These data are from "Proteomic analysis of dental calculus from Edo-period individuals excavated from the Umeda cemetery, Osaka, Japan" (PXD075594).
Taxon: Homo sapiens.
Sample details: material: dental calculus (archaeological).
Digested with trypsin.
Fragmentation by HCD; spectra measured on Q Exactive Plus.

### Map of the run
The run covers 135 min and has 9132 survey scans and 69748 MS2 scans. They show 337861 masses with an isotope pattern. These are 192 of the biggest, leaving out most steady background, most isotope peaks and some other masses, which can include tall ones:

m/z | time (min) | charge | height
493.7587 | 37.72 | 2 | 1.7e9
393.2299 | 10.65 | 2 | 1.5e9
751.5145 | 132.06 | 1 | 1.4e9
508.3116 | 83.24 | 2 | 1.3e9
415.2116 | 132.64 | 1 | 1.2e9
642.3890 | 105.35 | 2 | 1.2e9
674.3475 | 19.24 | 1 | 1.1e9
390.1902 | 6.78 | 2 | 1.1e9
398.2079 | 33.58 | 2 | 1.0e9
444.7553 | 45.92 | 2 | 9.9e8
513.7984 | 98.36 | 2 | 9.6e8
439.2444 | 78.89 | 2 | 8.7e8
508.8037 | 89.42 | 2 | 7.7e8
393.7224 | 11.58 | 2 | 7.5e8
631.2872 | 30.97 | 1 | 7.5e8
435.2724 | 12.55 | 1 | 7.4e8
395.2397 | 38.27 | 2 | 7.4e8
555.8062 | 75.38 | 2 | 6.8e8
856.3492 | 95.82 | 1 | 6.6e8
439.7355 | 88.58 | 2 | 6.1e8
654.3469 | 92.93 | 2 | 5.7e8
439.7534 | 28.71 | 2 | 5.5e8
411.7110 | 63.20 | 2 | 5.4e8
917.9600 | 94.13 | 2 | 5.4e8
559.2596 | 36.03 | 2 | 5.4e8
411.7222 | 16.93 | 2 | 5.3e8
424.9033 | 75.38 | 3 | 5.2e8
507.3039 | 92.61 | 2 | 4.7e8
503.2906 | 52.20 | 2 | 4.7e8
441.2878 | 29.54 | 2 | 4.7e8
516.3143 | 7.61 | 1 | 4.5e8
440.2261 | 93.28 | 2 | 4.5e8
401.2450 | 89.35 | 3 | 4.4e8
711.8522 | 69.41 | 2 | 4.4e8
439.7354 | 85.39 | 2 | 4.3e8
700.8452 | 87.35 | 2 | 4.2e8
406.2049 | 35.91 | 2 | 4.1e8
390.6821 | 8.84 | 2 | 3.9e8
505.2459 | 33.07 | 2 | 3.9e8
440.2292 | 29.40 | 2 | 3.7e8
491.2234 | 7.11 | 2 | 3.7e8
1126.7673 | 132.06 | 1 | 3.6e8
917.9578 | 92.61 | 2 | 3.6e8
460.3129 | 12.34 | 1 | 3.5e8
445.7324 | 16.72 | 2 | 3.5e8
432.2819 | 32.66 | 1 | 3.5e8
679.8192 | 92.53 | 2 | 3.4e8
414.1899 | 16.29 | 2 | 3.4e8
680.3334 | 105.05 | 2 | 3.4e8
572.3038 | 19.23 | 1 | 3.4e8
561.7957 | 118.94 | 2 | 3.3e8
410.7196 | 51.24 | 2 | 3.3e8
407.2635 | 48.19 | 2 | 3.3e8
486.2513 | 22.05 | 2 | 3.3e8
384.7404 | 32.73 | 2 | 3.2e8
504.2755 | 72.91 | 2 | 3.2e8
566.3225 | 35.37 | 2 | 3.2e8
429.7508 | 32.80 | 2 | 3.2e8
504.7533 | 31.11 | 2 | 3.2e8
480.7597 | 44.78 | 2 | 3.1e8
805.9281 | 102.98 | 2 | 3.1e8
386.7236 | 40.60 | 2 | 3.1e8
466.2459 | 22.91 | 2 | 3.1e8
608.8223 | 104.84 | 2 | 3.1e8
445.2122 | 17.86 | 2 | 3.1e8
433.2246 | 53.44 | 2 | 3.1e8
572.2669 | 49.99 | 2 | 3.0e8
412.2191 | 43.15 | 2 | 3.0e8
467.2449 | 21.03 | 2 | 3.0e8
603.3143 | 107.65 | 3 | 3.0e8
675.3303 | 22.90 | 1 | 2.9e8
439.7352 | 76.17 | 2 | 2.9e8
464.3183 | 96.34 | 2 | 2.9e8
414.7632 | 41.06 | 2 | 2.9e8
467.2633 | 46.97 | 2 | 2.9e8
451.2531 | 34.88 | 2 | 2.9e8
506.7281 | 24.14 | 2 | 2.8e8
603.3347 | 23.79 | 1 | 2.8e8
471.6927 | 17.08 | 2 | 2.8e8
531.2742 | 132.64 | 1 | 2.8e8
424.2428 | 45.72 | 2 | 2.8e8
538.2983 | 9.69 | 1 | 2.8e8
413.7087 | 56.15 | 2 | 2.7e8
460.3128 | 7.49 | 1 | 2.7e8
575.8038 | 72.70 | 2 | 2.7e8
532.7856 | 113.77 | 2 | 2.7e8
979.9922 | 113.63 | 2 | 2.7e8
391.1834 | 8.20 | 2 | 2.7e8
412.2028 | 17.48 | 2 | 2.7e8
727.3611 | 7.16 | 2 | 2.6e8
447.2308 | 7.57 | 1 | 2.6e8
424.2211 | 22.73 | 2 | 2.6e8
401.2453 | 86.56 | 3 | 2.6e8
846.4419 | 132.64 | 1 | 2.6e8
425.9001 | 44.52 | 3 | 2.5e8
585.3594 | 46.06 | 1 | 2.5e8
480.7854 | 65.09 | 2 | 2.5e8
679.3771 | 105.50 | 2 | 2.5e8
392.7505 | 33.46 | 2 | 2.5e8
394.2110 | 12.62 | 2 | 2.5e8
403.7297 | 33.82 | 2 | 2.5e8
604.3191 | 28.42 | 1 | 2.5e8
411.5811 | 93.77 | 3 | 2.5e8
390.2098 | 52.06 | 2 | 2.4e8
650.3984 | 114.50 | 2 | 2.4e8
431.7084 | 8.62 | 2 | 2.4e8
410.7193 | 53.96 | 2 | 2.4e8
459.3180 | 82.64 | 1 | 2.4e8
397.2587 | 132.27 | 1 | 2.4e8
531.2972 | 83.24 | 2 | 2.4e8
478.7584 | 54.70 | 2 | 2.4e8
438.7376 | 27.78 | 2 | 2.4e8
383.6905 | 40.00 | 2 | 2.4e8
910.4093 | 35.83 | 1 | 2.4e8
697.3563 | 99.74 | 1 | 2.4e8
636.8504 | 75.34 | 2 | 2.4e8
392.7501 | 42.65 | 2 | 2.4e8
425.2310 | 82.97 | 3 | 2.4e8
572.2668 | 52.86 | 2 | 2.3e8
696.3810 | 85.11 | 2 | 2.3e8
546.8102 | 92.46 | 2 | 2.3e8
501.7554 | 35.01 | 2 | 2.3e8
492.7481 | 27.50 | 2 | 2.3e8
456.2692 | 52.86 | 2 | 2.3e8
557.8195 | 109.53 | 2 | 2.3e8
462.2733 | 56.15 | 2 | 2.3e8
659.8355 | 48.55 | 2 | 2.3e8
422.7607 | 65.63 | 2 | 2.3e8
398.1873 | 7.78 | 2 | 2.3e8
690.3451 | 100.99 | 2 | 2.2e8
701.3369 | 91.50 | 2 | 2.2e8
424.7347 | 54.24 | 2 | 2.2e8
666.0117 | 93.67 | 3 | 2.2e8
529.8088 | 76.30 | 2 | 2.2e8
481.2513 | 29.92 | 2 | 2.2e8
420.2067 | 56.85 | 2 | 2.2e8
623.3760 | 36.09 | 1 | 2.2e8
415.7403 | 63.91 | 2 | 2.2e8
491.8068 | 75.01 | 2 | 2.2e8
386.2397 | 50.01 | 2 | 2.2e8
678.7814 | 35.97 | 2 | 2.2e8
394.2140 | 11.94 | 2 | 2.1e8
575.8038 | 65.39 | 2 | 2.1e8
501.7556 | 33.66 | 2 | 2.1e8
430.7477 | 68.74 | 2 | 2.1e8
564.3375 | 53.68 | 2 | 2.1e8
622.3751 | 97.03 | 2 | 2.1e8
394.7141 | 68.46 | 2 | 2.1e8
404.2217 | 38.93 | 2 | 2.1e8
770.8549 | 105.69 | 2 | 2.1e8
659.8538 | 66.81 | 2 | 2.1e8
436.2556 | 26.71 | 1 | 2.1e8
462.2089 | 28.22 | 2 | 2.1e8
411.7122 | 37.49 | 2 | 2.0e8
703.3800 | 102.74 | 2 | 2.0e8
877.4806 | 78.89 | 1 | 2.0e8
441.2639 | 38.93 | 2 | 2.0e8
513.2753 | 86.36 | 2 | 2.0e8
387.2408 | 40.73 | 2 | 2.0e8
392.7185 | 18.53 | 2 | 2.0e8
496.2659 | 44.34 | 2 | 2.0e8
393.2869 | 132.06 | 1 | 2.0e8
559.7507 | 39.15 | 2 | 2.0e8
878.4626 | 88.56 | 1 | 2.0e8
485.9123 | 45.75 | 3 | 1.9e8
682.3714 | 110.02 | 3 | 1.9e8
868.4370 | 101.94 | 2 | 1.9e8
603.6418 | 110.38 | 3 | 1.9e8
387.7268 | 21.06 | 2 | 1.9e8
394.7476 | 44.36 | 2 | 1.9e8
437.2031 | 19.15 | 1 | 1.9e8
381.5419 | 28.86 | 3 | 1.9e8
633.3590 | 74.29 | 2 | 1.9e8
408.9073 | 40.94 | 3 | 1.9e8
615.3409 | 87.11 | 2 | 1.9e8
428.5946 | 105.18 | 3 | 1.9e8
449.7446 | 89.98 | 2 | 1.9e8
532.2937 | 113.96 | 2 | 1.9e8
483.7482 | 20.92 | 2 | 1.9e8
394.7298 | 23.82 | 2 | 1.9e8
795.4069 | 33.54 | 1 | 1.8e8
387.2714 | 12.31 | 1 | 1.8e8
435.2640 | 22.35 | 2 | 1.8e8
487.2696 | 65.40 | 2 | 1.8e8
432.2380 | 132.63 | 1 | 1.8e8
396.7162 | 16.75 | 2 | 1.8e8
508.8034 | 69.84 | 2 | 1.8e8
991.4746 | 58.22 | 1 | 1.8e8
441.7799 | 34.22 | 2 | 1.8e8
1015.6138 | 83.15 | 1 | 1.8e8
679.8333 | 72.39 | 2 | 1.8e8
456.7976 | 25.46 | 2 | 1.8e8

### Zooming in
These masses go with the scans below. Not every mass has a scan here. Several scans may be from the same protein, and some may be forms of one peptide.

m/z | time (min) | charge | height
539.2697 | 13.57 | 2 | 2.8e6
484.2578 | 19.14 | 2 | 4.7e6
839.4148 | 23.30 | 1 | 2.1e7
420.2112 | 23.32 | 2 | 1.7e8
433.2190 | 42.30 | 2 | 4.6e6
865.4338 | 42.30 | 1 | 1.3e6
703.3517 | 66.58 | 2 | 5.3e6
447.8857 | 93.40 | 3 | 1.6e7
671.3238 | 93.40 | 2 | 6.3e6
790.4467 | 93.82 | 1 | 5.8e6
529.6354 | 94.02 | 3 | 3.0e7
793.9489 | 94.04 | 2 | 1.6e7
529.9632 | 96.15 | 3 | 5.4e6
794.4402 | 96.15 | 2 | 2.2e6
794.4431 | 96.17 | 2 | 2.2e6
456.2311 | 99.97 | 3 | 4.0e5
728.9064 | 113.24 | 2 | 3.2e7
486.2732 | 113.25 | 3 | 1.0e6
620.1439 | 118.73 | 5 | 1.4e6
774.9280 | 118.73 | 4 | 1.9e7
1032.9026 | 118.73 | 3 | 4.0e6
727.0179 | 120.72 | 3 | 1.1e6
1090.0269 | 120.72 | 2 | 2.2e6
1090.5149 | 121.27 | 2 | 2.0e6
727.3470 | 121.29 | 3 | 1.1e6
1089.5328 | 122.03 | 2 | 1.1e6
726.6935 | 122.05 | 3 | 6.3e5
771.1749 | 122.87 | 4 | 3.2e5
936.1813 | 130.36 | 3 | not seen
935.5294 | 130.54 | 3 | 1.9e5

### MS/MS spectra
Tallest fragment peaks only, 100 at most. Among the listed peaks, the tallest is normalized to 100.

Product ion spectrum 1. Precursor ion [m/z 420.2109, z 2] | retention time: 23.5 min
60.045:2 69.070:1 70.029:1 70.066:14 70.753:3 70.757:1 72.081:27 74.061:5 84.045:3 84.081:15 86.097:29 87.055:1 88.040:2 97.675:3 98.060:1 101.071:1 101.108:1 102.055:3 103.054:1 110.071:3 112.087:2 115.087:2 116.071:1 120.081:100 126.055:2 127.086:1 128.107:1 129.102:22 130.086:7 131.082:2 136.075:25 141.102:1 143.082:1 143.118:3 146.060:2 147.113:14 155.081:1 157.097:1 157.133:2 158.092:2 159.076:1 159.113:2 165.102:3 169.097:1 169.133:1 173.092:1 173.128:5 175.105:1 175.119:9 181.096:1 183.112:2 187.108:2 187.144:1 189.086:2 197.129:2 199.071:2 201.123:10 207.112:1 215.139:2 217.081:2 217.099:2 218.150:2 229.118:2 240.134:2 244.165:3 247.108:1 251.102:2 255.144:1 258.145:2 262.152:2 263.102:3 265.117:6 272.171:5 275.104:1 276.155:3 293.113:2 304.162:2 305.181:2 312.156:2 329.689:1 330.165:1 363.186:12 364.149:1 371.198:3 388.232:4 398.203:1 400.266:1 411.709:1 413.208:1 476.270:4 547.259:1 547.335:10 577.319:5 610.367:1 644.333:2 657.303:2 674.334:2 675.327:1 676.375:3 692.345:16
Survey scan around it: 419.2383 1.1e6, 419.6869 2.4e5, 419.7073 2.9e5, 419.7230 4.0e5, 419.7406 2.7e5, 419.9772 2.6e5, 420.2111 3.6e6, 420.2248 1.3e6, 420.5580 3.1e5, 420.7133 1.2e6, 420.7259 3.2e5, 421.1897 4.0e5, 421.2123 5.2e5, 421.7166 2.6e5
Assigned peaks:
  147.113 y1
  276.155 y2
  363.186 y3
  476.270 y4
  577.319 y5
  692.345 y6
  263.102 b2
  364.149 b3
  129.102 y1-H2O
  130.086 y1-NH3
  258.145 y2-H2O
  674.334 y6-H2O
  173.128 int IS-CO
  183.112 int IS-H2O
  187.144 int TI-CO
  189.086 int DT-CO
  197.129 int TI-H2O
  199.071 int DT-H2O
  201.123 int IS
  215.139 int TI
  217.081 int DT
  312.156 int DTI-H2O
  330.165 int DTI
  60.045 immonium S
  74.061 immonium T
  84.045 immonium E-H2O
  84.081 immonium K-NH3
  86.097 immonium L/I
  88.040 immonium D
  101.108 immonium K
  102.055 immonium E
  120.081 immonium F
Peptide matches:
* FDTISEK (prob. 0.90)
Source protein: Antithrombin-III (SERPINC1, P01008)

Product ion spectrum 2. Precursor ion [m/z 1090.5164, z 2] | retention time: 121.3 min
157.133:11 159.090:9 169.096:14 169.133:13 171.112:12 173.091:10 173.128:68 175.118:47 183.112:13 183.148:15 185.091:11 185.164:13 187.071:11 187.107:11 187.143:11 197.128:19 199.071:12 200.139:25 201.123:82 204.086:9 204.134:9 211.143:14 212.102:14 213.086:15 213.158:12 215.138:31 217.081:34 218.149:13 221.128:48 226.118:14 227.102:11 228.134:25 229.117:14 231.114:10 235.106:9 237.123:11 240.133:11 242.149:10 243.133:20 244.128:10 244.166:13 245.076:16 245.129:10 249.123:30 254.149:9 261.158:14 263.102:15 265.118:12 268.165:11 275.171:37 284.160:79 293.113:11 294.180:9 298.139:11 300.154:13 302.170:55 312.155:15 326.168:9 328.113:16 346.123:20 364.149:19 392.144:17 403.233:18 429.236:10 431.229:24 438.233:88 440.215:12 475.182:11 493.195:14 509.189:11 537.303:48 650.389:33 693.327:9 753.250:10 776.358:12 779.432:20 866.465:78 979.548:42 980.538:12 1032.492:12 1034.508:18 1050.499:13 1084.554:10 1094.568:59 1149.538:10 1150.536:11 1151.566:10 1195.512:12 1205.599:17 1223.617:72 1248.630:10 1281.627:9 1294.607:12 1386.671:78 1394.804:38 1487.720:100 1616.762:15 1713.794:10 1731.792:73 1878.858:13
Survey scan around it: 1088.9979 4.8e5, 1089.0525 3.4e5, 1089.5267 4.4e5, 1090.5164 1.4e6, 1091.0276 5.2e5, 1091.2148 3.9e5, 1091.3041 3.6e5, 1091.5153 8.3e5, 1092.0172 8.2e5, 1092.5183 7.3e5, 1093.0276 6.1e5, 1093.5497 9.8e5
Assigned peaks:
  218.149 y2
  275.171 y3
  438.233 y4
  537.303 y5
  650.389 y6
  779.432 y7
  866.465 y8
  979.548 y9
  1094.568 y10
  1223.617 y11
  1386.671 y12
  1487.720 y13
  1616.762 y14
  1731.792 y15
  1878.858 y16
  201.123 b2
  302.170 b3
  200.139 y2-H2O
  1205.599 y11-H2O
  1713.794 y15-H2O
  183.112 b2-H2O
  284.160 b3-H2O
  431.229 b4-H2O
  173.128 a2
  185.164 int LV-CO
  187.143 int LT-CO
  197.128 int LT-H2O
  199.071 int SE-H2O
  213.158 int LV
  215.138 int LT
  217.081 int SE
  221.128 int TF-CO
  229.117 int DI
  231.114 int TF-H2O
  235.106 int FN[+0.9840]-CO
  237.123 int TY-CO
  243.133 int EL
  245.076 int N[+0.9840]E
  249.123 int TF
  263.102 int FN[+0.9840]
  265.118 int TY
  293.113 int YQ[+0.9840]
  328.113 int N[+0.9840]ET-H2O
  346.123 int N[+0.9840]ET
  364.149 int TFN[+0.9840]
  392.144 int FN[+0.9840]E
  429.236 int SELV
  493.195 int TFN[+0.9840]E
  509.189 int N[+0.9840]ETY
Peptide matches:
* SLTFN[+0.9840]ETYQ[+0.9840]DISELVYGAK (prob. 0.99)
Source protein: Antithrombin-III (SERPINC1, P01008)

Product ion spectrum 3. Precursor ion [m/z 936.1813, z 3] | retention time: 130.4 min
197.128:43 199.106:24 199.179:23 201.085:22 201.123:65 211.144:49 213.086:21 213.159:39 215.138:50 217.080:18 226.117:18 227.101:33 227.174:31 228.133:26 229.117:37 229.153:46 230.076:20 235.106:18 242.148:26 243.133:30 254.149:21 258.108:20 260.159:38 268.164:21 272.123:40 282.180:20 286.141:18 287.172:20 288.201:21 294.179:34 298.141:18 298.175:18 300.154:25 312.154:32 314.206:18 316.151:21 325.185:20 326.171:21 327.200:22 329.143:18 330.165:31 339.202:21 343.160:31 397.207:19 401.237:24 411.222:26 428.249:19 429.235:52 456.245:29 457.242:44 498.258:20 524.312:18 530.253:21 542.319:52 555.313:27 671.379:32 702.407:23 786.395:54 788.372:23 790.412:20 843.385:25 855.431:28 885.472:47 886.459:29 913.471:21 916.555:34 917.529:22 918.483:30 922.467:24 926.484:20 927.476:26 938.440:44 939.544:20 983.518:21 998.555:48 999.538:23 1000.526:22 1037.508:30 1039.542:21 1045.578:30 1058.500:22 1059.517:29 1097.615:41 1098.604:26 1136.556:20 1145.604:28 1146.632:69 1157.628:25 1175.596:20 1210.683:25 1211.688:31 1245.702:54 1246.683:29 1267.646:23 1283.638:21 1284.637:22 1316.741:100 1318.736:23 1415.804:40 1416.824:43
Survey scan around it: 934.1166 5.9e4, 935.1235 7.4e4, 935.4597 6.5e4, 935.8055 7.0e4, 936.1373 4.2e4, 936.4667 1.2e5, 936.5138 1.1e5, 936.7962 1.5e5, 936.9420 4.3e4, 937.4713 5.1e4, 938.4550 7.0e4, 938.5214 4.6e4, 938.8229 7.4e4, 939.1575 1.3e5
Assigned peaks:
  294.179 y2
  457.242 y3
  671.379 y5
  786.395 y6
  885.472 y7
  998.555 y8
  1097.615 y9
  215.138 b2
  330.165 b3
  429.235 b4
  542.319 b5
  855.431 b8
  926.484 b9
  1283.638 b12
  197.128 b2-H2O
  312.154 b3-H2O
  411.222 b4-H2O
  524.312 b5-H2O
  401.237 a4
  298.141 int TDV-H2O
  298.175 int IPS
  300.154 int AIN[+0.9840]
  314.206 int LTV
  316.151 int TDV
  498.258 int PSEAI
  1284.637 b12+i
Peptide matches:
* ITDVIPSEAIN[+0.9840]ELTVLVLVN[+0.9840]TIYFK (prob. 0.85)
* something else (prob. 0.15)
Source protein: Antithrombin-III (SERPINC1, P01008)

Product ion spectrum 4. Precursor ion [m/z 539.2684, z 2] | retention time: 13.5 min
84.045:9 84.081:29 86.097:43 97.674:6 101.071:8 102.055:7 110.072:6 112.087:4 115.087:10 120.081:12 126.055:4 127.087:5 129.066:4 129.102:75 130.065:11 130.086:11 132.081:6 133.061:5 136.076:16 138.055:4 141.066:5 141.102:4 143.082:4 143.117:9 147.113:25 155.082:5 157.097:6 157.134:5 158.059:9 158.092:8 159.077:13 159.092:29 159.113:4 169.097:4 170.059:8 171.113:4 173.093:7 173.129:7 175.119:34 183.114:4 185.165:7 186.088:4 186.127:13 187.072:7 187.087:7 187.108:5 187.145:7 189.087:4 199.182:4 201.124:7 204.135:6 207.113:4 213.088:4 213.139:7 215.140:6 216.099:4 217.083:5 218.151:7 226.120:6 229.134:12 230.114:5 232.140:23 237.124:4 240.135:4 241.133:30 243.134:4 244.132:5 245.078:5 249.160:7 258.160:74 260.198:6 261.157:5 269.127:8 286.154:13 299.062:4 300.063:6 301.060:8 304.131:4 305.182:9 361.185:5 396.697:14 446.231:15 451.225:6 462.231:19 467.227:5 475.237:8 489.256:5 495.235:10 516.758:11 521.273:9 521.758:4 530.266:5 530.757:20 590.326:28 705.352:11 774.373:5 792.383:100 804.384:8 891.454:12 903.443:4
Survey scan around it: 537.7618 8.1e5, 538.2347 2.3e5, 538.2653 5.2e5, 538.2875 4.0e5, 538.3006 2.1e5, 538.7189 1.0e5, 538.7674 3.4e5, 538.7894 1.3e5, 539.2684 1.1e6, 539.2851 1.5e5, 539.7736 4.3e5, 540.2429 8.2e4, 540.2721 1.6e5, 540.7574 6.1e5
Assigned peaks:
  175.119 y1
  232.140 y2
  361.185 y3
  462.231 y4
  590.326 y5
  705.352 y6
  792.383 y7
  396.697 y7²⁺
  891.454 y8
  446.231 y8²⁺
  286.154 b2
  158.092 y1-NH3
  774.373 y7-H2O
  258.160 a2
  530.266 precursor-H2O²⁺
  530.757 precursor-NH3²⁺
  84.045 immonium E-H2O
  84.081 immonium K-NH3
  102.055 immonium E
  112.087 immonium R-NH3
  159.092 immonium W
Peptide matches:
* WVSN[+0.9840]KTEGR (prob. 0.99)
Source protein: Antithrombin-III (SERPINC1, P01008)

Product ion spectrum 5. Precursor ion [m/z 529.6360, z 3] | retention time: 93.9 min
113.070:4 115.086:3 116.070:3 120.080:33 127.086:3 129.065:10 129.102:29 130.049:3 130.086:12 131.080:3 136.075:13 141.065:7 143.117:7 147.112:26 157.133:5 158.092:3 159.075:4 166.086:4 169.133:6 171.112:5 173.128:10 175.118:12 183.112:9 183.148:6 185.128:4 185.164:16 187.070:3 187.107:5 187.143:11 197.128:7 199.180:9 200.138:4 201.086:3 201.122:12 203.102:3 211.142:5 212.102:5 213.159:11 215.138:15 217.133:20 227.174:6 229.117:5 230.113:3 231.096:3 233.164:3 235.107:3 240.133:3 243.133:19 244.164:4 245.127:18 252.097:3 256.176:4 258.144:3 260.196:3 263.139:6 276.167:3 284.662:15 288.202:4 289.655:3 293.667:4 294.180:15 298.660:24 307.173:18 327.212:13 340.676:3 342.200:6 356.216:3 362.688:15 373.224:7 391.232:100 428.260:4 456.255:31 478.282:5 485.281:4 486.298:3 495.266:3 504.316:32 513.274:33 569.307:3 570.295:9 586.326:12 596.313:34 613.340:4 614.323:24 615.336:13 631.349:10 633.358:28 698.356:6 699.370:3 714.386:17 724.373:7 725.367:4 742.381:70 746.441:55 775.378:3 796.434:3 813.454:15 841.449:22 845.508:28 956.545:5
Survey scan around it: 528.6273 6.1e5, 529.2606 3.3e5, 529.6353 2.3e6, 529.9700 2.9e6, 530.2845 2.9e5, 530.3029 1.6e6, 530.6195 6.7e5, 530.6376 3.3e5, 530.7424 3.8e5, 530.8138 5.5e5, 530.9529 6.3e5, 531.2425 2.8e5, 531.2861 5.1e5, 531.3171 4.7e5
Assigned peaks:
  147.112 y1
  294.180 y2
  391.232 y3
  504.316 y4
  633.358 y5
  746.441 y6
  845.508 y7
  256.176 b2
  327.212 b3
  456.255 b4
  513.274 b5
  614.323 b6
  742.381 b7
  841.449 b8
  129.102 y1-H2O
  130.086 y1-NH3
  276.167 y2-H2O
  373.224 y3-H2O
  956.545 y8-NH3
  478.282 y8-H2O²⁺
  120.080 b2-NH3²⁺
  495.266 b5-H2O
  596.313 b6-H2O
  298.660 b6-H2O²⁺
  724.373 b7-H2O
  362.688 b7-H2O²⁺
  428.260 a4
  485.281 a5
  586.326 a6
  714.386 a7
  813.454 a8
  131.080 int GT-CO
  141.065 int GT-H2O
  143.117 int VA-CO
  159.075 int GT
  171.112 int VA
  183.148 int LP-CO
  185.164 int VL-CO
  187.070 int EG
  201.086 int AE
  211.142 int LP
  212.102 int TQ-H2O
  213.159 int VL
  215.138 int LE-CO
  217.133 int PF-CO
  230.113 int TQ
  243.133 int LE
  245.127 int PF
  342.200 int VLE
  356.216 int LEL
Peptide matches:
* RVAEGTQVLELPFK (prob. 0.99)
Source protein: Antithrombin-III (SERPINC1, P01008)

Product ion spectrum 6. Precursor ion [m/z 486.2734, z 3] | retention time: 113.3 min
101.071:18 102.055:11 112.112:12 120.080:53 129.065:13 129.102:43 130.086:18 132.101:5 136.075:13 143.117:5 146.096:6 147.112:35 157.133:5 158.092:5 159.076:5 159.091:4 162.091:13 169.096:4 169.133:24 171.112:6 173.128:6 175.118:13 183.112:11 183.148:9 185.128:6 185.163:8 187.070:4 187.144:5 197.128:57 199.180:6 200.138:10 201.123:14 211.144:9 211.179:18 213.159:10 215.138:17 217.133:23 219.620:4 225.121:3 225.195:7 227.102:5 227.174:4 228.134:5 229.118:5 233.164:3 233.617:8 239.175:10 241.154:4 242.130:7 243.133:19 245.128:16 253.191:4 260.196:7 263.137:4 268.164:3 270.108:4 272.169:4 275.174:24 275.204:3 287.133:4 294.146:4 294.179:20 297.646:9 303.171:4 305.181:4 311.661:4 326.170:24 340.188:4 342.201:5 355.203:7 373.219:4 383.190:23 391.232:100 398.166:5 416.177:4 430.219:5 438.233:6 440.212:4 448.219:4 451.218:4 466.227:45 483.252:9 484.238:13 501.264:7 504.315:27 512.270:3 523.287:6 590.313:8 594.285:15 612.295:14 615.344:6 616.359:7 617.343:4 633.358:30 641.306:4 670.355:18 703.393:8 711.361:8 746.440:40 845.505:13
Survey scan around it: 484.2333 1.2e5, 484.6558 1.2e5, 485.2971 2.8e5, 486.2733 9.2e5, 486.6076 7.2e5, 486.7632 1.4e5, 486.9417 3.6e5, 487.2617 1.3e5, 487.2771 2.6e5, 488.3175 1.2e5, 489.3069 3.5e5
Compared with scan 5, this peptide measures about 130.09 Da lighter. Shared peaks include that scan's y1, y2, y3, y4, y5, y6 and y7. Moved by the same mass: scan 5's b3 to 197.128 (b2 here), b4 to 326.170 (b3 here), b5 to 383.190 (b4 here), b6 to 484.238 (b5 here), b7 to 612.295 (b6 here).
Assigned peaks:
  147.112 y1
  294.179 y2
  391.232 y3
  504.315 y4
  633.358 y5
  746.440 y6
  845.505 y7
  197.128 b2
  326.170 b3
  383.190 b4
  484.238 b5
  612.295 b6
  711.361 b7
  129.102 y1-H2O
  130.086 y1-NH3
  373.219 y3-H2O
  615.344 y5-H2O
  466.227 b5-H2O
  594.285 b6-H2O
  169.133 a2
  159.076 int GT
  183.148 int LP-CO
  185.163 int VL-CO
  187.070 int EG
  200.138 int QV-CO
  211.144 int LP
  213.159 int VL
  215.138 int LE-CO
  217.133 int PF-CO
  225.121 int LE-H2O
  228.134 int QV
  243.133 int LE
  245.128 int PF
  287.133 int GTQ
  342.201 int VLE
  416.177 int EGTQ
  101.071 immonium Q
  102.055 immonium E
  120.080 immonium F
Peptide matches:
* [+26.0157]-VAEGTQVLELPFK (prob. 0.90)
Source protein: Antithrombin-III (SERPINC1, P01008)

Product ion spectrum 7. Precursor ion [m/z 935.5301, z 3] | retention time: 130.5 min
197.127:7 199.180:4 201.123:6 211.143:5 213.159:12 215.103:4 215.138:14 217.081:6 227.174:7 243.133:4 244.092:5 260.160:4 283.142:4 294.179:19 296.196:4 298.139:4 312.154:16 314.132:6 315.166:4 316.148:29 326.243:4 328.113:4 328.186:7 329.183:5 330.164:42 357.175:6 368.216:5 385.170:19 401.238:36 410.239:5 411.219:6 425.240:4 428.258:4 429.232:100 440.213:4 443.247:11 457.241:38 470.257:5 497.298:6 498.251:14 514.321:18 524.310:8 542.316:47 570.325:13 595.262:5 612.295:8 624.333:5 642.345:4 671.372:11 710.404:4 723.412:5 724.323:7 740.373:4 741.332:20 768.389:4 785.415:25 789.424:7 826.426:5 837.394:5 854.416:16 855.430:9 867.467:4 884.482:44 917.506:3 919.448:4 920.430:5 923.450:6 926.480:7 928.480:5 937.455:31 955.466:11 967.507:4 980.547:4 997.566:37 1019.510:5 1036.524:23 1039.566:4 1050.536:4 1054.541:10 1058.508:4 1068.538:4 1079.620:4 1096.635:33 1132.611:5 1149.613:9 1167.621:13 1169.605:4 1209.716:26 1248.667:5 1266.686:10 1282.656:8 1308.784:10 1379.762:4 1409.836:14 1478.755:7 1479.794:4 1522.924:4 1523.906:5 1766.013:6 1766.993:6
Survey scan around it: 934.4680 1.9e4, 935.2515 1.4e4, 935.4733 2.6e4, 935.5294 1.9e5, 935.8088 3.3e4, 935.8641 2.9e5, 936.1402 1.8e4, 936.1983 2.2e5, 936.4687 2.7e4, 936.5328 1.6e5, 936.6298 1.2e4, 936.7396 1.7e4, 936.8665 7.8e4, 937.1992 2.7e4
Against scan 3, the neutral mass is about 1.95 Da lighter. The peaks in common include scan 3's b2, b3, b4, b5, b9, y2, y3 and y5.
Assigned peaks:
  294.179 y2
  457.241 y3
  570.325 y4
  671.372 y5
  785.415 y6
  884.482 y7
  997.566 y8
  1096.635 y9
  1209.716 y10
  1308.784 y11
  1409.836 y12
  1522.924 y13
  1766.013 y15
  215.138 b2
  330.164 b3
  429.232 b4
  542.316 b5
  926.480 b9
  1039.566 b10
  1282.656 b12
  440.213 y3-NH3
  768.389 y6-NH3
  980.547 y8-NH3
  197.127 b2-H2O
  312.154 b3-H2O
  411.219 b4-H2O
  524.310 b5-H2O
  1478.755 b14-H2O
  401.238 a4
  514.321 a5
  201.123 int TV
  211.143 int IP
  213.159 int VI
  215.103 int DV
  217.081 int TD
  243.133 int EL
  244.092 int NE
  298.139 int TDV-H2O
  314.132 int PSE
  315.166 int VNT
  316.148 int TDV
  326.243 int LVL
  328.186 int DVI
  329.183 int NTI
  357.175 int INE
  385.170 int PSEA
  425.240 int DVIP
  443.247 int ELTV
  470.257 int INEL
  498.251 int PSEAI
  612.295 int PSEAIN
Peptide matches:
* ITDVIPSEAINELTVLVLVNTIYFK (prob. 0.99)
Source protein: Antithrombin-III (SERPINC1, P01008)

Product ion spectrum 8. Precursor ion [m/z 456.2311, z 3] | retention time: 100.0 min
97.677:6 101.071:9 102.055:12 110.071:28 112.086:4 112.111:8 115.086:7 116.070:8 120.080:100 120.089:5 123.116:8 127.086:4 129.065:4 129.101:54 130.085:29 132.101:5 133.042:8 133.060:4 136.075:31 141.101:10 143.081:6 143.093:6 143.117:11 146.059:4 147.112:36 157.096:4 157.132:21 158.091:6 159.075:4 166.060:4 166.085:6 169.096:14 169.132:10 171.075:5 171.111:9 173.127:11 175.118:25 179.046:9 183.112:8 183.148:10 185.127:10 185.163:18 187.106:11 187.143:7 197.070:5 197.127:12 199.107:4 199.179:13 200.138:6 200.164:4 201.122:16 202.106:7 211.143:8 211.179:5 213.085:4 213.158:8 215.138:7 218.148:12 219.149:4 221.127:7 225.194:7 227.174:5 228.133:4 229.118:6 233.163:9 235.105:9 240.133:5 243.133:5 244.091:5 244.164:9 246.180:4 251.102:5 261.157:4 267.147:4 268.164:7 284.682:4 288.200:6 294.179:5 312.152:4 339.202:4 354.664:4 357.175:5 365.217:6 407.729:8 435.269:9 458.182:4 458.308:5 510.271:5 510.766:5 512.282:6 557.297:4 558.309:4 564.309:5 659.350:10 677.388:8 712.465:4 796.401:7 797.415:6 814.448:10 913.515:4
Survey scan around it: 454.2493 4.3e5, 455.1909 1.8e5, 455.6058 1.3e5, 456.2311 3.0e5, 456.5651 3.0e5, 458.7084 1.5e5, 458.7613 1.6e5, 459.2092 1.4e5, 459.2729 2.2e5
Assigned peaks:
  147.112 y1
  218.148 y2
  365.217 y3
  183.112 y3²⁺
  512.282 y4
  659.350 y5
  796.401 y6
  458.182 b4
  354.664 b6²⁺
  129.101 y1-H2O
  130.085 y1-NH3
  200.138 y2-H2O
  201.122 y2-NH3
  510.766 y8-NH3²⁺
  187.106 a2
  357.175 int DQI
  101.071 immonium Q
  110.071 immonium H
  120.080 immonium F
Peptide matches:
* [+26.0157]-TSDQIHFFFAK (prob. 0.80)
* something else (prob. 0.20)
Source protein: Antithrombin-III (SERPINC1, P01008), if the peptide is right

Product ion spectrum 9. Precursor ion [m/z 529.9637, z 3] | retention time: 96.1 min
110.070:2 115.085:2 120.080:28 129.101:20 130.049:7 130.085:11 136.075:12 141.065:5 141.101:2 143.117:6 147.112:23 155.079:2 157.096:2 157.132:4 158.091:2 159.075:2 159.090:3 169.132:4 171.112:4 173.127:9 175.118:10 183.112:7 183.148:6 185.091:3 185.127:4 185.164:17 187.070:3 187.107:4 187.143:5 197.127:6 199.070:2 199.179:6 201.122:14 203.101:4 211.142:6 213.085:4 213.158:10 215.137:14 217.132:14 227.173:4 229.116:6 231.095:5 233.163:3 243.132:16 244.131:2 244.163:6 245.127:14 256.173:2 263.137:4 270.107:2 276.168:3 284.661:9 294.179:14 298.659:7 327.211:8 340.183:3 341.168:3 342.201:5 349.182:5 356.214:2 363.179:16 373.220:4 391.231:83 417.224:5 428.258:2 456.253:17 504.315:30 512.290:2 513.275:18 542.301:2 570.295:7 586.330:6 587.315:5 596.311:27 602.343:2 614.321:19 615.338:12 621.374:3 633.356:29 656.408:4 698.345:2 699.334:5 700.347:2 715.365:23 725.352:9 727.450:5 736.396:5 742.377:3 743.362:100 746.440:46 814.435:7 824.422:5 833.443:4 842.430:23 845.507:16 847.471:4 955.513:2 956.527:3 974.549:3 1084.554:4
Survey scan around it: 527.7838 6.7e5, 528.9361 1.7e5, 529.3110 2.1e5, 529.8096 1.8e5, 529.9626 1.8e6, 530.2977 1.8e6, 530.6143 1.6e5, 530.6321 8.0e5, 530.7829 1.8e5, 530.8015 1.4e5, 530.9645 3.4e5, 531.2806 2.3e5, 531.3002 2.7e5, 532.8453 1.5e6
Against scan 5, the neutral mass is about 0.98 Da heavier. The peaks in common include that scan's b6, y1, y2, y3, y4, y5, y6 and y7. Shifted by that mass: scan 5's b7 to 743.362, b8 to 842.430.
Assigned peaks:
  147.112 y1
  294.179 y2
  391.231 y3
  504.315 y4
  633.356 y5
  746.440 y6
  845.507 y7
  974.549 y8
  256.173 b2
  327.211 b3
  456.253 b4
  513.275 b5
  614.321 b6
  743.362 b7
  842.430 b8
  955.513 b9
  1084.554 b10
  129.101 y1-H2O
  130.085 y1-NH3
  276.168 y2-H2O
  373.220 y3-H2O
  120.080 b2-NH3²⁺
  596.311 b6-H2O
  298.659 b6-H2O²⁺
  725.352 b7-H2O
  363.179 b7-H2O²⁺
  824.422 b8-H2O
  428.258 a4
  586.330 a6
  715.365 a7
  814.435 a8
  141.065 int GT-H2O
  143.117 int VA-CO
  159.075 int GT
  171.112 int VA
  183.148 int LP-CO
  185.164 int VL-CO
  187.070 int EG
  201.122 int Q[+0.9840]V-CO
  203.101 int TQ[+0.9840]-CO
  211.142 int LP
  213.085 int TQ[+0.9840]-H2O
  213.158 int VL
  215.137 int LE-CO
  217.132 int PF-CO
  229.116 int Q[+0.9840]V
  231.095 int TQ[+0.9840]
  243.132 int LE
  245.127 int PF
  340.183 int ELP
  342.201 int Q[+0.9840]VL
  356.214 int LEL
Peptide matches:
* RVAEGTQ[+0.9840]VLELPFK (prob. 0.99)
Source protein: Antithrombin-III (SERPINC1, P01008)

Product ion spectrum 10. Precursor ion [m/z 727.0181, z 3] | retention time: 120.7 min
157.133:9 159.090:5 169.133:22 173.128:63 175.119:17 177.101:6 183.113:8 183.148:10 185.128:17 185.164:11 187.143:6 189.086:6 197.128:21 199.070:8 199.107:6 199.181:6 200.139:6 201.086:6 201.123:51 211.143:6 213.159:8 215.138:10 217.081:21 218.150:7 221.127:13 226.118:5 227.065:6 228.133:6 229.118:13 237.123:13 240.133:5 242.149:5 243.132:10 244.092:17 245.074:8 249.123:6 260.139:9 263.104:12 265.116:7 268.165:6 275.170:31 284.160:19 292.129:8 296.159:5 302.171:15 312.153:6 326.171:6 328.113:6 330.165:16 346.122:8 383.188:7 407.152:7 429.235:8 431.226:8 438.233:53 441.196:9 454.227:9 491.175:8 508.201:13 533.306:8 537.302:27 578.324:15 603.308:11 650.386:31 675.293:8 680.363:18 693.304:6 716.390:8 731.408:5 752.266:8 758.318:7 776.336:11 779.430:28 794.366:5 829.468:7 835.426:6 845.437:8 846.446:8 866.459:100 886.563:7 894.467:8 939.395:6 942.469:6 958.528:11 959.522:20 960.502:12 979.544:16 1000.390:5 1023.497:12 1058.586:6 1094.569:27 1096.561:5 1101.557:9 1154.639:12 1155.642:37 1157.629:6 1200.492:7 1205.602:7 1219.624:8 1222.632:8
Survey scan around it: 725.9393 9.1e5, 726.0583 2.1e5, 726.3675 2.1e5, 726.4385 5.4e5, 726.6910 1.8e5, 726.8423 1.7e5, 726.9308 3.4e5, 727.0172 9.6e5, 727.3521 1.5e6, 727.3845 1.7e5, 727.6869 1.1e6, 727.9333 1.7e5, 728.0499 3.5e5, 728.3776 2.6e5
Against scan 2, the neutral mass is about 0.99 Da lighter. Recurring here: that scan's y3, y4, y5, y6, y7, y8, y9 and y10. Shifted by that mass: that scan's y11 to 1222.632.
Assigned peaks:
  218.150 y2
  275.170 y3
  438.233 y4
  537.302 y5
  650.386 y6
  779.430 y7
  866.459 y8
  979.544 y9
  1094.569 y10
  1222.632 y11
  201.123 b2
  302.171 b3
  693.304 b6
  1200.492 b10
  200.139 y2-H2O
  1205.602 y11-NH3
  603.308 y11-NH3²⁺
  183.113 b2-H2O
  284.160 b3-H2O
  431.226 b4-H2O
  675.293 b6-H2O
  173.128 a2
  185.164 int LV-CO
  187.143 int LT-CO
  189.086 int SE-CO
  197.128 int LT-H2O
  199.070 int SE-H2O
  213.159 int LV
  215.138 int LT
  217.081 int SE
  221.127 int TF-CO
  227.065 int N[+0.9840]E-H2O
  229.118 int DI
  237.123 int TY-CO
  243.132 int EL
  244.092 int QD
  245.074 int N[+0.9840]E
  249.123 int TF
  263.104 int FN[+0.9840]
  265.116 int TY
  292.129 int YQ
  312.153 int ISE-H2O
  328.113 int N[+0.9840]ET-H2O
  330.165 int ISE
  346.122 int N[+0.9840]ET
  407.152 int YQD
  429.235 int SELV
  508.201 int TYQD
Peptide matches:
* SLTFN[+0.9840]ETYQDISELVYGAK (prob. 0.95)
Source protein: Antithrombin-III (SERPINC1, P01008)

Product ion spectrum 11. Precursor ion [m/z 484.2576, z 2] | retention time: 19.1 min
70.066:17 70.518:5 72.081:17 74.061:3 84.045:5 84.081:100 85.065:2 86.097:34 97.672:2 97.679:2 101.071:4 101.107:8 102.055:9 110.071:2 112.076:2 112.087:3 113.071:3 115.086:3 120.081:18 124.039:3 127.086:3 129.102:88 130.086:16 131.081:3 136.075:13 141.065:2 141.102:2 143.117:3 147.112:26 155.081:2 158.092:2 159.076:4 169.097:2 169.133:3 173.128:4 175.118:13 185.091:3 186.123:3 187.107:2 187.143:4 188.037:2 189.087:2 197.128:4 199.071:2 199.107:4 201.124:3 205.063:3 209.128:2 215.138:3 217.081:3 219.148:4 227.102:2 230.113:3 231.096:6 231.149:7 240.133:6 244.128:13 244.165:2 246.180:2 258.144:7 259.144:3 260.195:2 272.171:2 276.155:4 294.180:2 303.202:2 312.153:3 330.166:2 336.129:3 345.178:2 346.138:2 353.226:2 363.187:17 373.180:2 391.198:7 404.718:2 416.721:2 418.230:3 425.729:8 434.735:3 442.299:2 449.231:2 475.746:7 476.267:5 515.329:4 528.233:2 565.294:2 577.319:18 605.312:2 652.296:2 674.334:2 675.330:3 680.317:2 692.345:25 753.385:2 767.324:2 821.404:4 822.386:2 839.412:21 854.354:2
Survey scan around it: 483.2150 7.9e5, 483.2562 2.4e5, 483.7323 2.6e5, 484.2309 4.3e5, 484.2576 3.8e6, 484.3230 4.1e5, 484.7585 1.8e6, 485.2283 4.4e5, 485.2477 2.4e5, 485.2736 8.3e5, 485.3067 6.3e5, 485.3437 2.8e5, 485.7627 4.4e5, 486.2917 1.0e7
Against scan 1, this peptide measures about 128.09 Da heavier. Shared peaks include scan 1's y1, y2, y3, y4, y5 and y6. Moved by the same mass: that scan's b2 to 391.198 (b3 here).
Assigned peaks:
  147.112 y1
  276.155 y2
  363.187 y3
  476.267 y4
  577.319 y5
  692.345 y6
  839.412 y7
  391.198 b3
  821.404 b7
  129.102 y1-H2O
  130.086 y1-NH3
  258.144 y2-H2O
  345.178 y3-H2O
  674.334 y6-H2O
  822.386 y7-NH3
  259.144 b2-NH3
  675.330 b6-NH3
  101.107 a1
  475.746 precursor-NH3²⁺
  312.153 int DTI-H2O
  330.166 int DTI
  74.061 immonium T
  84.045 immonium E-H2O
  84.081 immonium K-NH3
  86.097 immonium L/I
  102.055 immonium E
  120.081 immonium F
Peptide matches:
* KFDTISEK (prob. 0.99)
Source protein: Antithrombin-III (SERPINC1, P01008)

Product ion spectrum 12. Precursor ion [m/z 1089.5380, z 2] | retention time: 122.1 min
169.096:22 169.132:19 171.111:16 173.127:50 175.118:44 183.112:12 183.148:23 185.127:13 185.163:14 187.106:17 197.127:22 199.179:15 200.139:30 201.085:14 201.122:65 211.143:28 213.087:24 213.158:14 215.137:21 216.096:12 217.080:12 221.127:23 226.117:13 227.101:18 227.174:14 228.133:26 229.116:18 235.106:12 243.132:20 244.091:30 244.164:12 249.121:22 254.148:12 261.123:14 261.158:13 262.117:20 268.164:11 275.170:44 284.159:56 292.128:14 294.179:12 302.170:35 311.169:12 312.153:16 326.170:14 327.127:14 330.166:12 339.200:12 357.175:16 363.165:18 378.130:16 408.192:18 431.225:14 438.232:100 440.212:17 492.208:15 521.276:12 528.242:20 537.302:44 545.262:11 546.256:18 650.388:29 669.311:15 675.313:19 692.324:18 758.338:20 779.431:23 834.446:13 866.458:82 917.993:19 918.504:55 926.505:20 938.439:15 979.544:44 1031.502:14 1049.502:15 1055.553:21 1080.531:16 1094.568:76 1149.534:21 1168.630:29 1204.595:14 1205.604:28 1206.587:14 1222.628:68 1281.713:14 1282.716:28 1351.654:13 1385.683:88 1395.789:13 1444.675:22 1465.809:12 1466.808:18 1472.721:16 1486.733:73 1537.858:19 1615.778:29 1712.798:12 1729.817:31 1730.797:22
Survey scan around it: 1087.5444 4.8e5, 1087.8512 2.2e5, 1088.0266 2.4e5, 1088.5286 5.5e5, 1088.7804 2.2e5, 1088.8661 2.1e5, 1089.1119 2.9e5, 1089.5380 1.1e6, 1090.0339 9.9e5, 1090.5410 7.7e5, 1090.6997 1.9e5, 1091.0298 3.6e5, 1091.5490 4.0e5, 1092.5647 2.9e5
Compared with scan 10, this peptide measures about 0.97 Da lighter. Shared peaks include scan 10's y4, y5, y6, y7, y8, y9, y10 and y11. Shifted by that mass: scan 10's b6 to 692.324.
Assigned peaks:
  275.170 y3
  438.232 y4
  537.302 y5
  650.388 y6
  779.431 y7
  866.458 y8
  979.544 y9
  1094.568 y10
  1222.628 y11
  1385.683 y12
  1486.733 y13
  1615.778 y14
  1729.817 y15
  201.122 b2
  302.170 b3
  692.324 b6
  200.139 y2-H2O
  1205.604 y11-NH3
  1712.798 y15-NH3
  183.112 b2-H2O
  284.159 b3-H2O
  431.225 b4-H2O
  546.256 b5-NH3
  173.127 a2
  1080.531 precursor-H2O²⁺
  185.163 int LV-CO
  197.127 int LT-H2O
  213.158 int LV
  215.137 int LT
  216.096 int NE-CO
  217.080 int SE
  221.127 int TF-CO
  229.116 int DI
  243.132 int EL
  244.091 int NE
  249.121 int TF
  262.117 int FN
  292.128 int YQ
  312.153 int ISE-H2O
  330.166 int ISE
  357.175 int QDI
  363.165 int TFN
  492.208 int TFNE
Peptide matches:
* SLTFNETYQDISELVYGAK (prob. 0.99)
Source protein: Antithrombin-III (SERPINC1, P01008)

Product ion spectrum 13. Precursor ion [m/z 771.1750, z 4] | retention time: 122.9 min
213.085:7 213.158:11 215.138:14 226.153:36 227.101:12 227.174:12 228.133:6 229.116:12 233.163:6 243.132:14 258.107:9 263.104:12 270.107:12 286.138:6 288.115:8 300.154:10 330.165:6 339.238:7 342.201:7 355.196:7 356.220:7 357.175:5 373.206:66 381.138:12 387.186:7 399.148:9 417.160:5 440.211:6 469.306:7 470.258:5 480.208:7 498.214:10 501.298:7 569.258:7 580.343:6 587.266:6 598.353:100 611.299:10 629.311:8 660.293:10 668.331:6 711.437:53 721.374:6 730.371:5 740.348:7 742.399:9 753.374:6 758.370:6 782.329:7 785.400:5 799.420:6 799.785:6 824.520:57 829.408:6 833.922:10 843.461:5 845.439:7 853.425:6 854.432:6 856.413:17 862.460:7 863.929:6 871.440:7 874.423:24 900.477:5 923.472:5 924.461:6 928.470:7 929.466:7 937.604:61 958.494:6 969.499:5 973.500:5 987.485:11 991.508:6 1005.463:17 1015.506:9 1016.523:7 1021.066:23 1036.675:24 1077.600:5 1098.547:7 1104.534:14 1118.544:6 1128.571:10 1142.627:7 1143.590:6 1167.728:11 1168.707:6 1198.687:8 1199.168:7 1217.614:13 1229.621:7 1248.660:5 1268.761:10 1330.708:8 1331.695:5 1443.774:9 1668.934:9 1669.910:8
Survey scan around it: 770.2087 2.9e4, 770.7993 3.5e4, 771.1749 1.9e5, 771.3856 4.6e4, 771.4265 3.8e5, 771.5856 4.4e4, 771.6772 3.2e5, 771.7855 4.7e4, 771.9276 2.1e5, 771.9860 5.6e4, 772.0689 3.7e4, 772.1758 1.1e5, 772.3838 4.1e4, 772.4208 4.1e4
Assigned peaks:
  373.206 y3
  501.298 y4
  598.353 y5
  711.437 y6
  356.220 y6²⁺
  824.520 y7
  937.604 y8
  469.306 y8²⁺
  1036.675 y9
  1167.728 y10
  1268.761 y11
  1668.934 y15
  1021.066 y18²⁺
  1077.600 y19²⁺
  1198.687 y21²⁺
  300.154 b3
  357.175 b4
  587.266 b6
  799.420 b8
  928.470 b9
  355.196 y3-H2O
  580.343 y5-H2O
  440.211 b5-H2O
  569.258 b6-H2O
  668.331 b7-H2O
  213.158 int VL
  215.138 int IT
  226.153 int PK
  227.101 int PE
  227.174 int LI
  229.116 int Q[+0.9840]V
  243.132 int LE
  258.107 int AEG
  330.165 int TQ[+0.9840]V
  339.238 int LPK
  342.201 int Q[+0.9840]VL
  387.186 int GTQ[+0.9840]V
  417.160 int EGTQ[+0.9840]
  660.293 int PFKGDD
  929.466 b9+i
Peptide matches:
* VAEGTQ[+0.9840]VLELPFKGDDITMVLILPKPEK (prob. 0.98)
Source protein: Antithrombin-III (SERPINC1, P01008)

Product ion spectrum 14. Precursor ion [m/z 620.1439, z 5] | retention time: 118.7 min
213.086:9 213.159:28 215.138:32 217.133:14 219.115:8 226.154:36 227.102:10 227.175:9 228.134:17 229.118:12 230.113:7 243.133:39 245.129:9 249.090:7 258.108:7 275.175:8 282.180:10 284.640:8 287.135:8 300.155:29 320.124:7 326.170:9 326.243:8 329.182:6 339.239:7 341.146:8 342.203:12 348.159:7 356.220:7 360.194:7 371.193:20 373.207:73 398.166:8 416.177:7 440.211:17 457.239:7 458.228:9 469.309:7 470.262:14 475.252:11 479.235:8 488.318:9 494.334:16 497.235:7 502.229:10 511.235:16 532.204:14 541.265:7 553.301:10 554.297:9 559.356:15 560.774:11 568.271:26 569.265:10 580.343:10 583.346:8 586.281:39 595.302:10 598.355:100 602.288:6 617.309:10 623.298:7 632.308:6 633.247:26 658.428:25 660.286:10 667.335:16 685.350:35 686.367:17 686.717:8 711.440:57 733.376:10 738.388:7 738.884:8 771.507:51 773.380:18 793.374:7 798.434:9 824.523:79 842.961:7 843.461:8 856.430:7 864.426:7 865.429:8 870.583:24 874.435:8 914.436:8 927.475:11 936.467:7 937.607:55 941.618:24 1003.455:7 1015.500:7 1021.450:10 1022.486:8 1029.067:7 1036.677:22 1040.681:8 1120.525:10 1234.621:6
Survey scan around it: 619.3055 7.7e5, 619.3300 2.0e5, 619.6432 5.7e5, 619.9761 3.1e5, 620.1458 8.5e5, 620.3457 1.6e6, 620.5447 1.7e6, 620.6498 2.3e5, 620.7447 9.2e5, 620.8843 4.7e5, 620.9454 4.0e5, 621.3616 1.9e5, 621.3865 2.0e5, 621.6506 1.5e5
Against scan 13, the neutral mass is about 15.01 Da heavier. The peaks in common include scan 13's y3, y5, y6, y6²⁺, y7, y8, y8²⁺ and y9.
Assigned peaks:
  373.207 y3
  598.355 y5
  711.440 y6
  356.220 y6²⁺
  824.523 y7
  937.607 y8
  469.309 y8²⁺
  1036.677 y9
  842.961 y15²⁺
  1029.067 y18²⁺
  300.155 b3
  458.228 b5
  586.281 b6
  685.350 b7
  798.434 b8
  927.475 b9
  580.343 y5-H2O
  440.211 b5-H2O
  568.271 b6-H2O
  667.335 b7-H2O
  213.159 int VL
  215.138 int IT
  217.133 int PF-CO
  226.154 int PK
  227.102 int PE
  227.175 int LI
  228.134 int QV
  229.118 int DI
  230.113 int TQ
  243.133 int LE
  245.129 int PF
  249.090 int TM[+15.9949]
  258.108 int AEG
  287.135 int GTQ
  326.243 int VLI
  329.182 int TQV
  339.239 int LPK
  342.203 int VLE
  348.159 int TM[+15.9949]V
  360.194 int M[+15.9949]VL
  416.177 int EGTQ
  470.262 int QVLE
  843.461 y15²⁺+i
Peptide matches:
* VAEGTQVLELPFKGDDITM[+15.9949]VLILPKPEK (prob. 0.99)
Source protein: Antithrombin-III (SERPINC1, P01008)

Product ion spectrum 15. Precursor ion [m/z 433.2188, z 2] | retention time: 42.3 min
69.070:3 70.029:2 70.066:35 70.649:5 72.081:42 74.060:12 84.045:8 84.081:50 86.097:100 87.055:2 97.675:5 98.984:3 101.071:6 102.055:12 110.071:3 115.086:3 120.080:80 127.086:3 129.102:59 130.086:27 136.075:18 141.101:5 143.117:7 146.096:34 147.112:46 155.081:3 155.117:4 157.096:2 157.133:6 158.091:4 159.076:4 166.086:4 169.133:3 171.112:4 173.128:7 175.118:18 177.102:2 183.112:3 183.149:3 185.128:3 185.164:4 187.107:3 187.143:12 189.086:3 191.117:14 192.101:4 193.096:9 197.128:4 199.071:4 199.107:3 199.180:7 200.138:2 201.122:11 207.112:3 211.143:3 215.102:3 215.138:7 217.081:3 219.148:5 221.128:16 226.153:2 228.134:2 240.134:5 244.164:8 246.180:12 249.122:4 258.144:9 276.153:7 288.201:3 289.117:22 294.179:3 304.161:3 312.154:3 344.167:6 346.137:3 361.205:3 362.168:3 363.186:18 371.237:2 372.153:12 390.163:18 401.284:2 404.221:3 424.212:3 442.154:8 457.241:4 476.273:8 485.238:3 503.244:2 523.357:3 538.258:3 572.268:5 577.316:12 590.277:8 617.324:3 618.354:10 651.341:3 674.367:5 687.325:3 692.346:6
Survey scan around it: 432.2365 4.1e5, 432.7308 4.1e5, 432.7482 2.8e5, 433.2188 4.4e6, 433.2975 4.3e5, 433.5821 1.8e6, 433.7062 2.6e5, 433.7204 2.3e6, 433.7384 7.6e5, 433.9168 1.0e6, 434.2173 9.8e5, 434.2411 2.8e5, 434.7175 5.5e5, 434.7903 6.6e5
Relative to scan 1, this peptide measures about 26.02 Da heavier. Recurring here: that scan's y1, y2, y3, y4, y5 and y6. Moved by the same mass: that scan's b2 to 289.117, b3 to 390.163.
Assigned peaks:
  147.112 y1
  276.153 y2
  363.186 y3
  476.273 y4
  577.316 y5
  692.346 y6
  289.117 b2
  390.163 b3
  503.244 b4
  590.277 b5
  129.102 y1-H2O
  130.086 y1-NH3
  258.144 y2-H2O
  372.153 b3-H2O
  485.238 b4-H2O
  572.268 b5-H2O
  146.096 a1
  362.168 a3
  424.212 precursor-H2O²⁺
  173.128 int IS-CO
  183.112 int IS-H2O
  187.143 int TI-CO
  189.086 int DT-CO
  197.128 int TI-H2O
  199.071 int DT-H2O
  201.122 int IS
  215.138 int TI
  217.081 int DT
  74.060 immonium T
  84.045 immonium E-H2O
  84.081 immonium K-NH3
  86.097 immonium L/I
  102.055 immonium E
  120.080 immonium F
Peptide matches:
* [+26.0157]-FDTISEK (prob. 0.90)
Source protein: Antithrombin-III (SERPINC1, P01008)

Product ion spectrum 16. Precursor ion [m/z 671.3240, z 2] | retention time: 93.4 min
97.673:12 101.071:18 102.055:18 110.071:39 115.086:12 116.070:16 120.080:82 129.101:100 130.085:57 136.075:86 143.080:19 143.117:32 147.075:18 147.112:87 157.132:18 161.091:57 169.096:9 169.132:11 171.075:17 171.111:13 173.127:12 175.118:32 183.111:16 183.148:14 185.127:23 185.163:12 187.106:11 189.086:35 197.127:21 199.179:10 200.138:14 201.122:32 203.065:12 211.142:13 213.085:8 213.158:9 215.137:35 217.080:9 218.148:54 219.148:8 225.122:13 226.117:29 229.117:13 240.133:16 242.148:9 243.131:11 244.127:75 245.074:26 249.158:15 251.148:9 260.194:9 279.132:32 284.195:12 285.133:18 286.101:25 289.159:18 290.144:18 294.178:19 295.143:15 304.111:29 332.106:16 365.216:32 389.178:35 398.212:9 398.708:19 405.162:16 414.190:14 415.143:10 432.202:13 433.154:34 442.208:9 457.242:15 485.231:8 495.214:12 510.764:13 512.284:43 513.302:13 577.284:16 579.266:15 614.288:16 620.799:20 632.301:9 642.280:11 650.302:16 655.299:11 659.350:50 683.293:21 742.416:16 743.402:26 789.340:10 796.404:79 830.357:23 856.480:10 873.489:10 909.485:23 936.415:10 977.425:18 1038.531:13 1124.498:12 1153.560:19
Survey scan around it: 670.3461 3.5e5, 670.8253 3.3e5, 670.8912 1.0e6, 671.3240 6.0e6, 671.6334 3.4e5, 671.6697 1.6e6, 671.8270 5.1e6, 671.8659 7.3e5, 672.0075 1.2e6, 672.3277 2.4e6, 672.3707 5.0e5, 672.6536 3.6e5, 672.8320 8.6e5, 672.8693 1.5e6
Assigned peaks:
  147.112 y1
  218.148 y2
  365.216 y3
  512.284 y4
  659.350 y5
  796.404 y6
  398.708 y6²⁺
  909.485 y7
  1038.531 y8
  1153.560 y9
  577.284 y9²⁺
  620.799 y10²⁺
  189.086 b2
  304.111 b3
  433.154 b4
  683.293 b6
  830.357 b7
  977.425 b8
  1124.498 b9
  129.101 y1-H2O
  130.085 y1-NH3
  200.138 y2-H2O
  201.122 y2-NH3
  171.075 b2-H2O
  286.101 b3-H2O
  415.143 b4-H2O
  161.091 a2
  405.162 a4
  655.299 a6
  203.065 int SD
  215.137 int Q[+0.9840]I-CO
  217.080 int DQ[+0.9840]-CO
  243.131 int Q[+0.9840]I
  245.074 int DQ[+0.9840]
  251.148 int IH
  285.133 int HF
  295.143 int FF
  332.106 int SDQ[+0.9840]
  432.202 int HFF
  442.208 int FFF
  495.214 int DQ[+0.9840]IH
  579.266 int HFFF
  110.071 immonium H
  120.080 immonium F
Peptide matches:
* TSDQ[+0.9840]IHFFFAK (prob. 0.99)
Source protein: Antithrombin-III (SERPINC1, P01008)

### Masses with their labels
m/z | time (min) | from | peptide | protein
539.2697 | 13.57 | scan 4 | WVSN[+0.9840]KTEGR | SERPINC1
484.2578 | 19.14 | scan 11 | KFDTISEK | SERPINC1
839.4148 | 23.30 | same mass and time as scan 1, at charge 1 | FDTISEK | SERPINC1
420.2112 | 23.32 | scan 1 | FDTISEK | SERPINC1
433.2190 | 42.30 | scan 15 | [+26.0157]-FDTISEK | SERPINC1
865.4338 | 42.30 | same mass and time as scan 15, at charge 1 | [+26.0157]-FDTISEK | SERPINC1
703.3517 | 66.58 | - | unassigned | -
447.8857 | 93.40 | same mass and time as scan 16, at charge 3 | TSDQ[+0.9840]IHFFFAK | SERPINC1
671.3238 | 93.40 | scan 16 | TSDQ[+0.9840]IHFFFAK | SERPINC1
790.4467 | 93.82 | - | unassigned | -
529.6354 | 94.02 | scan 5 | RVAEGTQVLELPFK | SERPINC1
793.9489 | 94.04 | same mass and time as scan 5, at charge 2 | RVAEGTQVLELPFK | SERPINC1
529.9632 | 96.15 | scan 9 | RVAEGTQ[+0.9840]VLELPFK | SERPINC1
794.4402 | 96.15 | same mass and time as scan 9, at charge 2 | RVAEGTQ[+0.9840]VLELPFK | SERPINC1
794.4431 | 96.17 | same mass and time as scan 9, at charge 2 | RVAEGTQ[+0.9840]VLELPFK | SERPINC1
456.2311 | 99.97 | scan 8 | [+26.0157]-TSDQIHFFFAK (uncertain) | SERPINC1, if the peptide is right
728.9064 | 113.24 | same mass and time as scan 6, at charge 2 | [+26.0157]-VAEGTQVLELPFK | SERPINC1
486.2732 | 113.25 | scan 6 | [+26.0157]-VAEGTQVLELPFK | SERPINC1
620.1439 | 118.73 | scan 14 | VAEGTQVLELPFKGDDITM[+15.9949]VLILPKPEK | SERPINC1
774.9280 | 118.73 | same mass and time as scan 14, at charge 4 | VAEGTQVLELPFKGDDITM[+15.9949]VLILPKPEK | SERPINC1
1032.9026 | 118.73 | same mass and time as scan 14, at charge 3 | VAEGTQVLELPFKGDDITM[+15.9949]VLILPKPEK | SERPINC1
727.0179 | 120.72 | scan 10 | SLTFN[+0.9840]ETYQDISELVYGAK | SERPINC1
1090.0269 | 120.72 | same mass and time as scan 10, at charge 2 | SLTFN[+0.9840]ETYQDISELVYGAK | SERPINC1
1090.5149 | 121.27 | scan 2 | SLTFN[+0.9840]ETYQ[+0.9840]DISELVYGAK | SERPINC1
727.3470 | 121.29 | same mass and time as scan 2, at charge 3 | SLTFN[+0.9840]ETYQ[+0.9840]DISELVYGAK | SERPINC1
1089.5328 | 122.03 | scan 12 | SLTFNETYQDISELVYGAK | SERPINC1
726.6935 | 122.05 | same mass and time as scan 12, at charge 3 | SLTFNETYQDISELVYGAK | SERPINC1
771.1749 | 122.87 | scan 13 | VAEGTQ[+0.9840]VLELPFKGDDITMVLILPKPEK | SERPINC1
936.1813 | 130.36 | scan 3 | ITDVIPSEAIN[+0.9840]ELTVLVLVN[+0.9840]TIYFK | SERPINC1
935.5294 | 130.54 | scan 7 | ITDVIPSEAINELTVLVLVNTIYFK | SERPINC1

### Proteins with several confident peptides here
- Scans 1, 2, 3, 4, 5, 6, 7, 9, 10, 11, 12, 13, 14, 15 and 16: 9 peptides of Antithrombin-III (SERPINC1, P01008). These scans cover residues 139-157, 183-201, 221-254 and 294-322 of its 464 residues. Scan 8 may belong here too.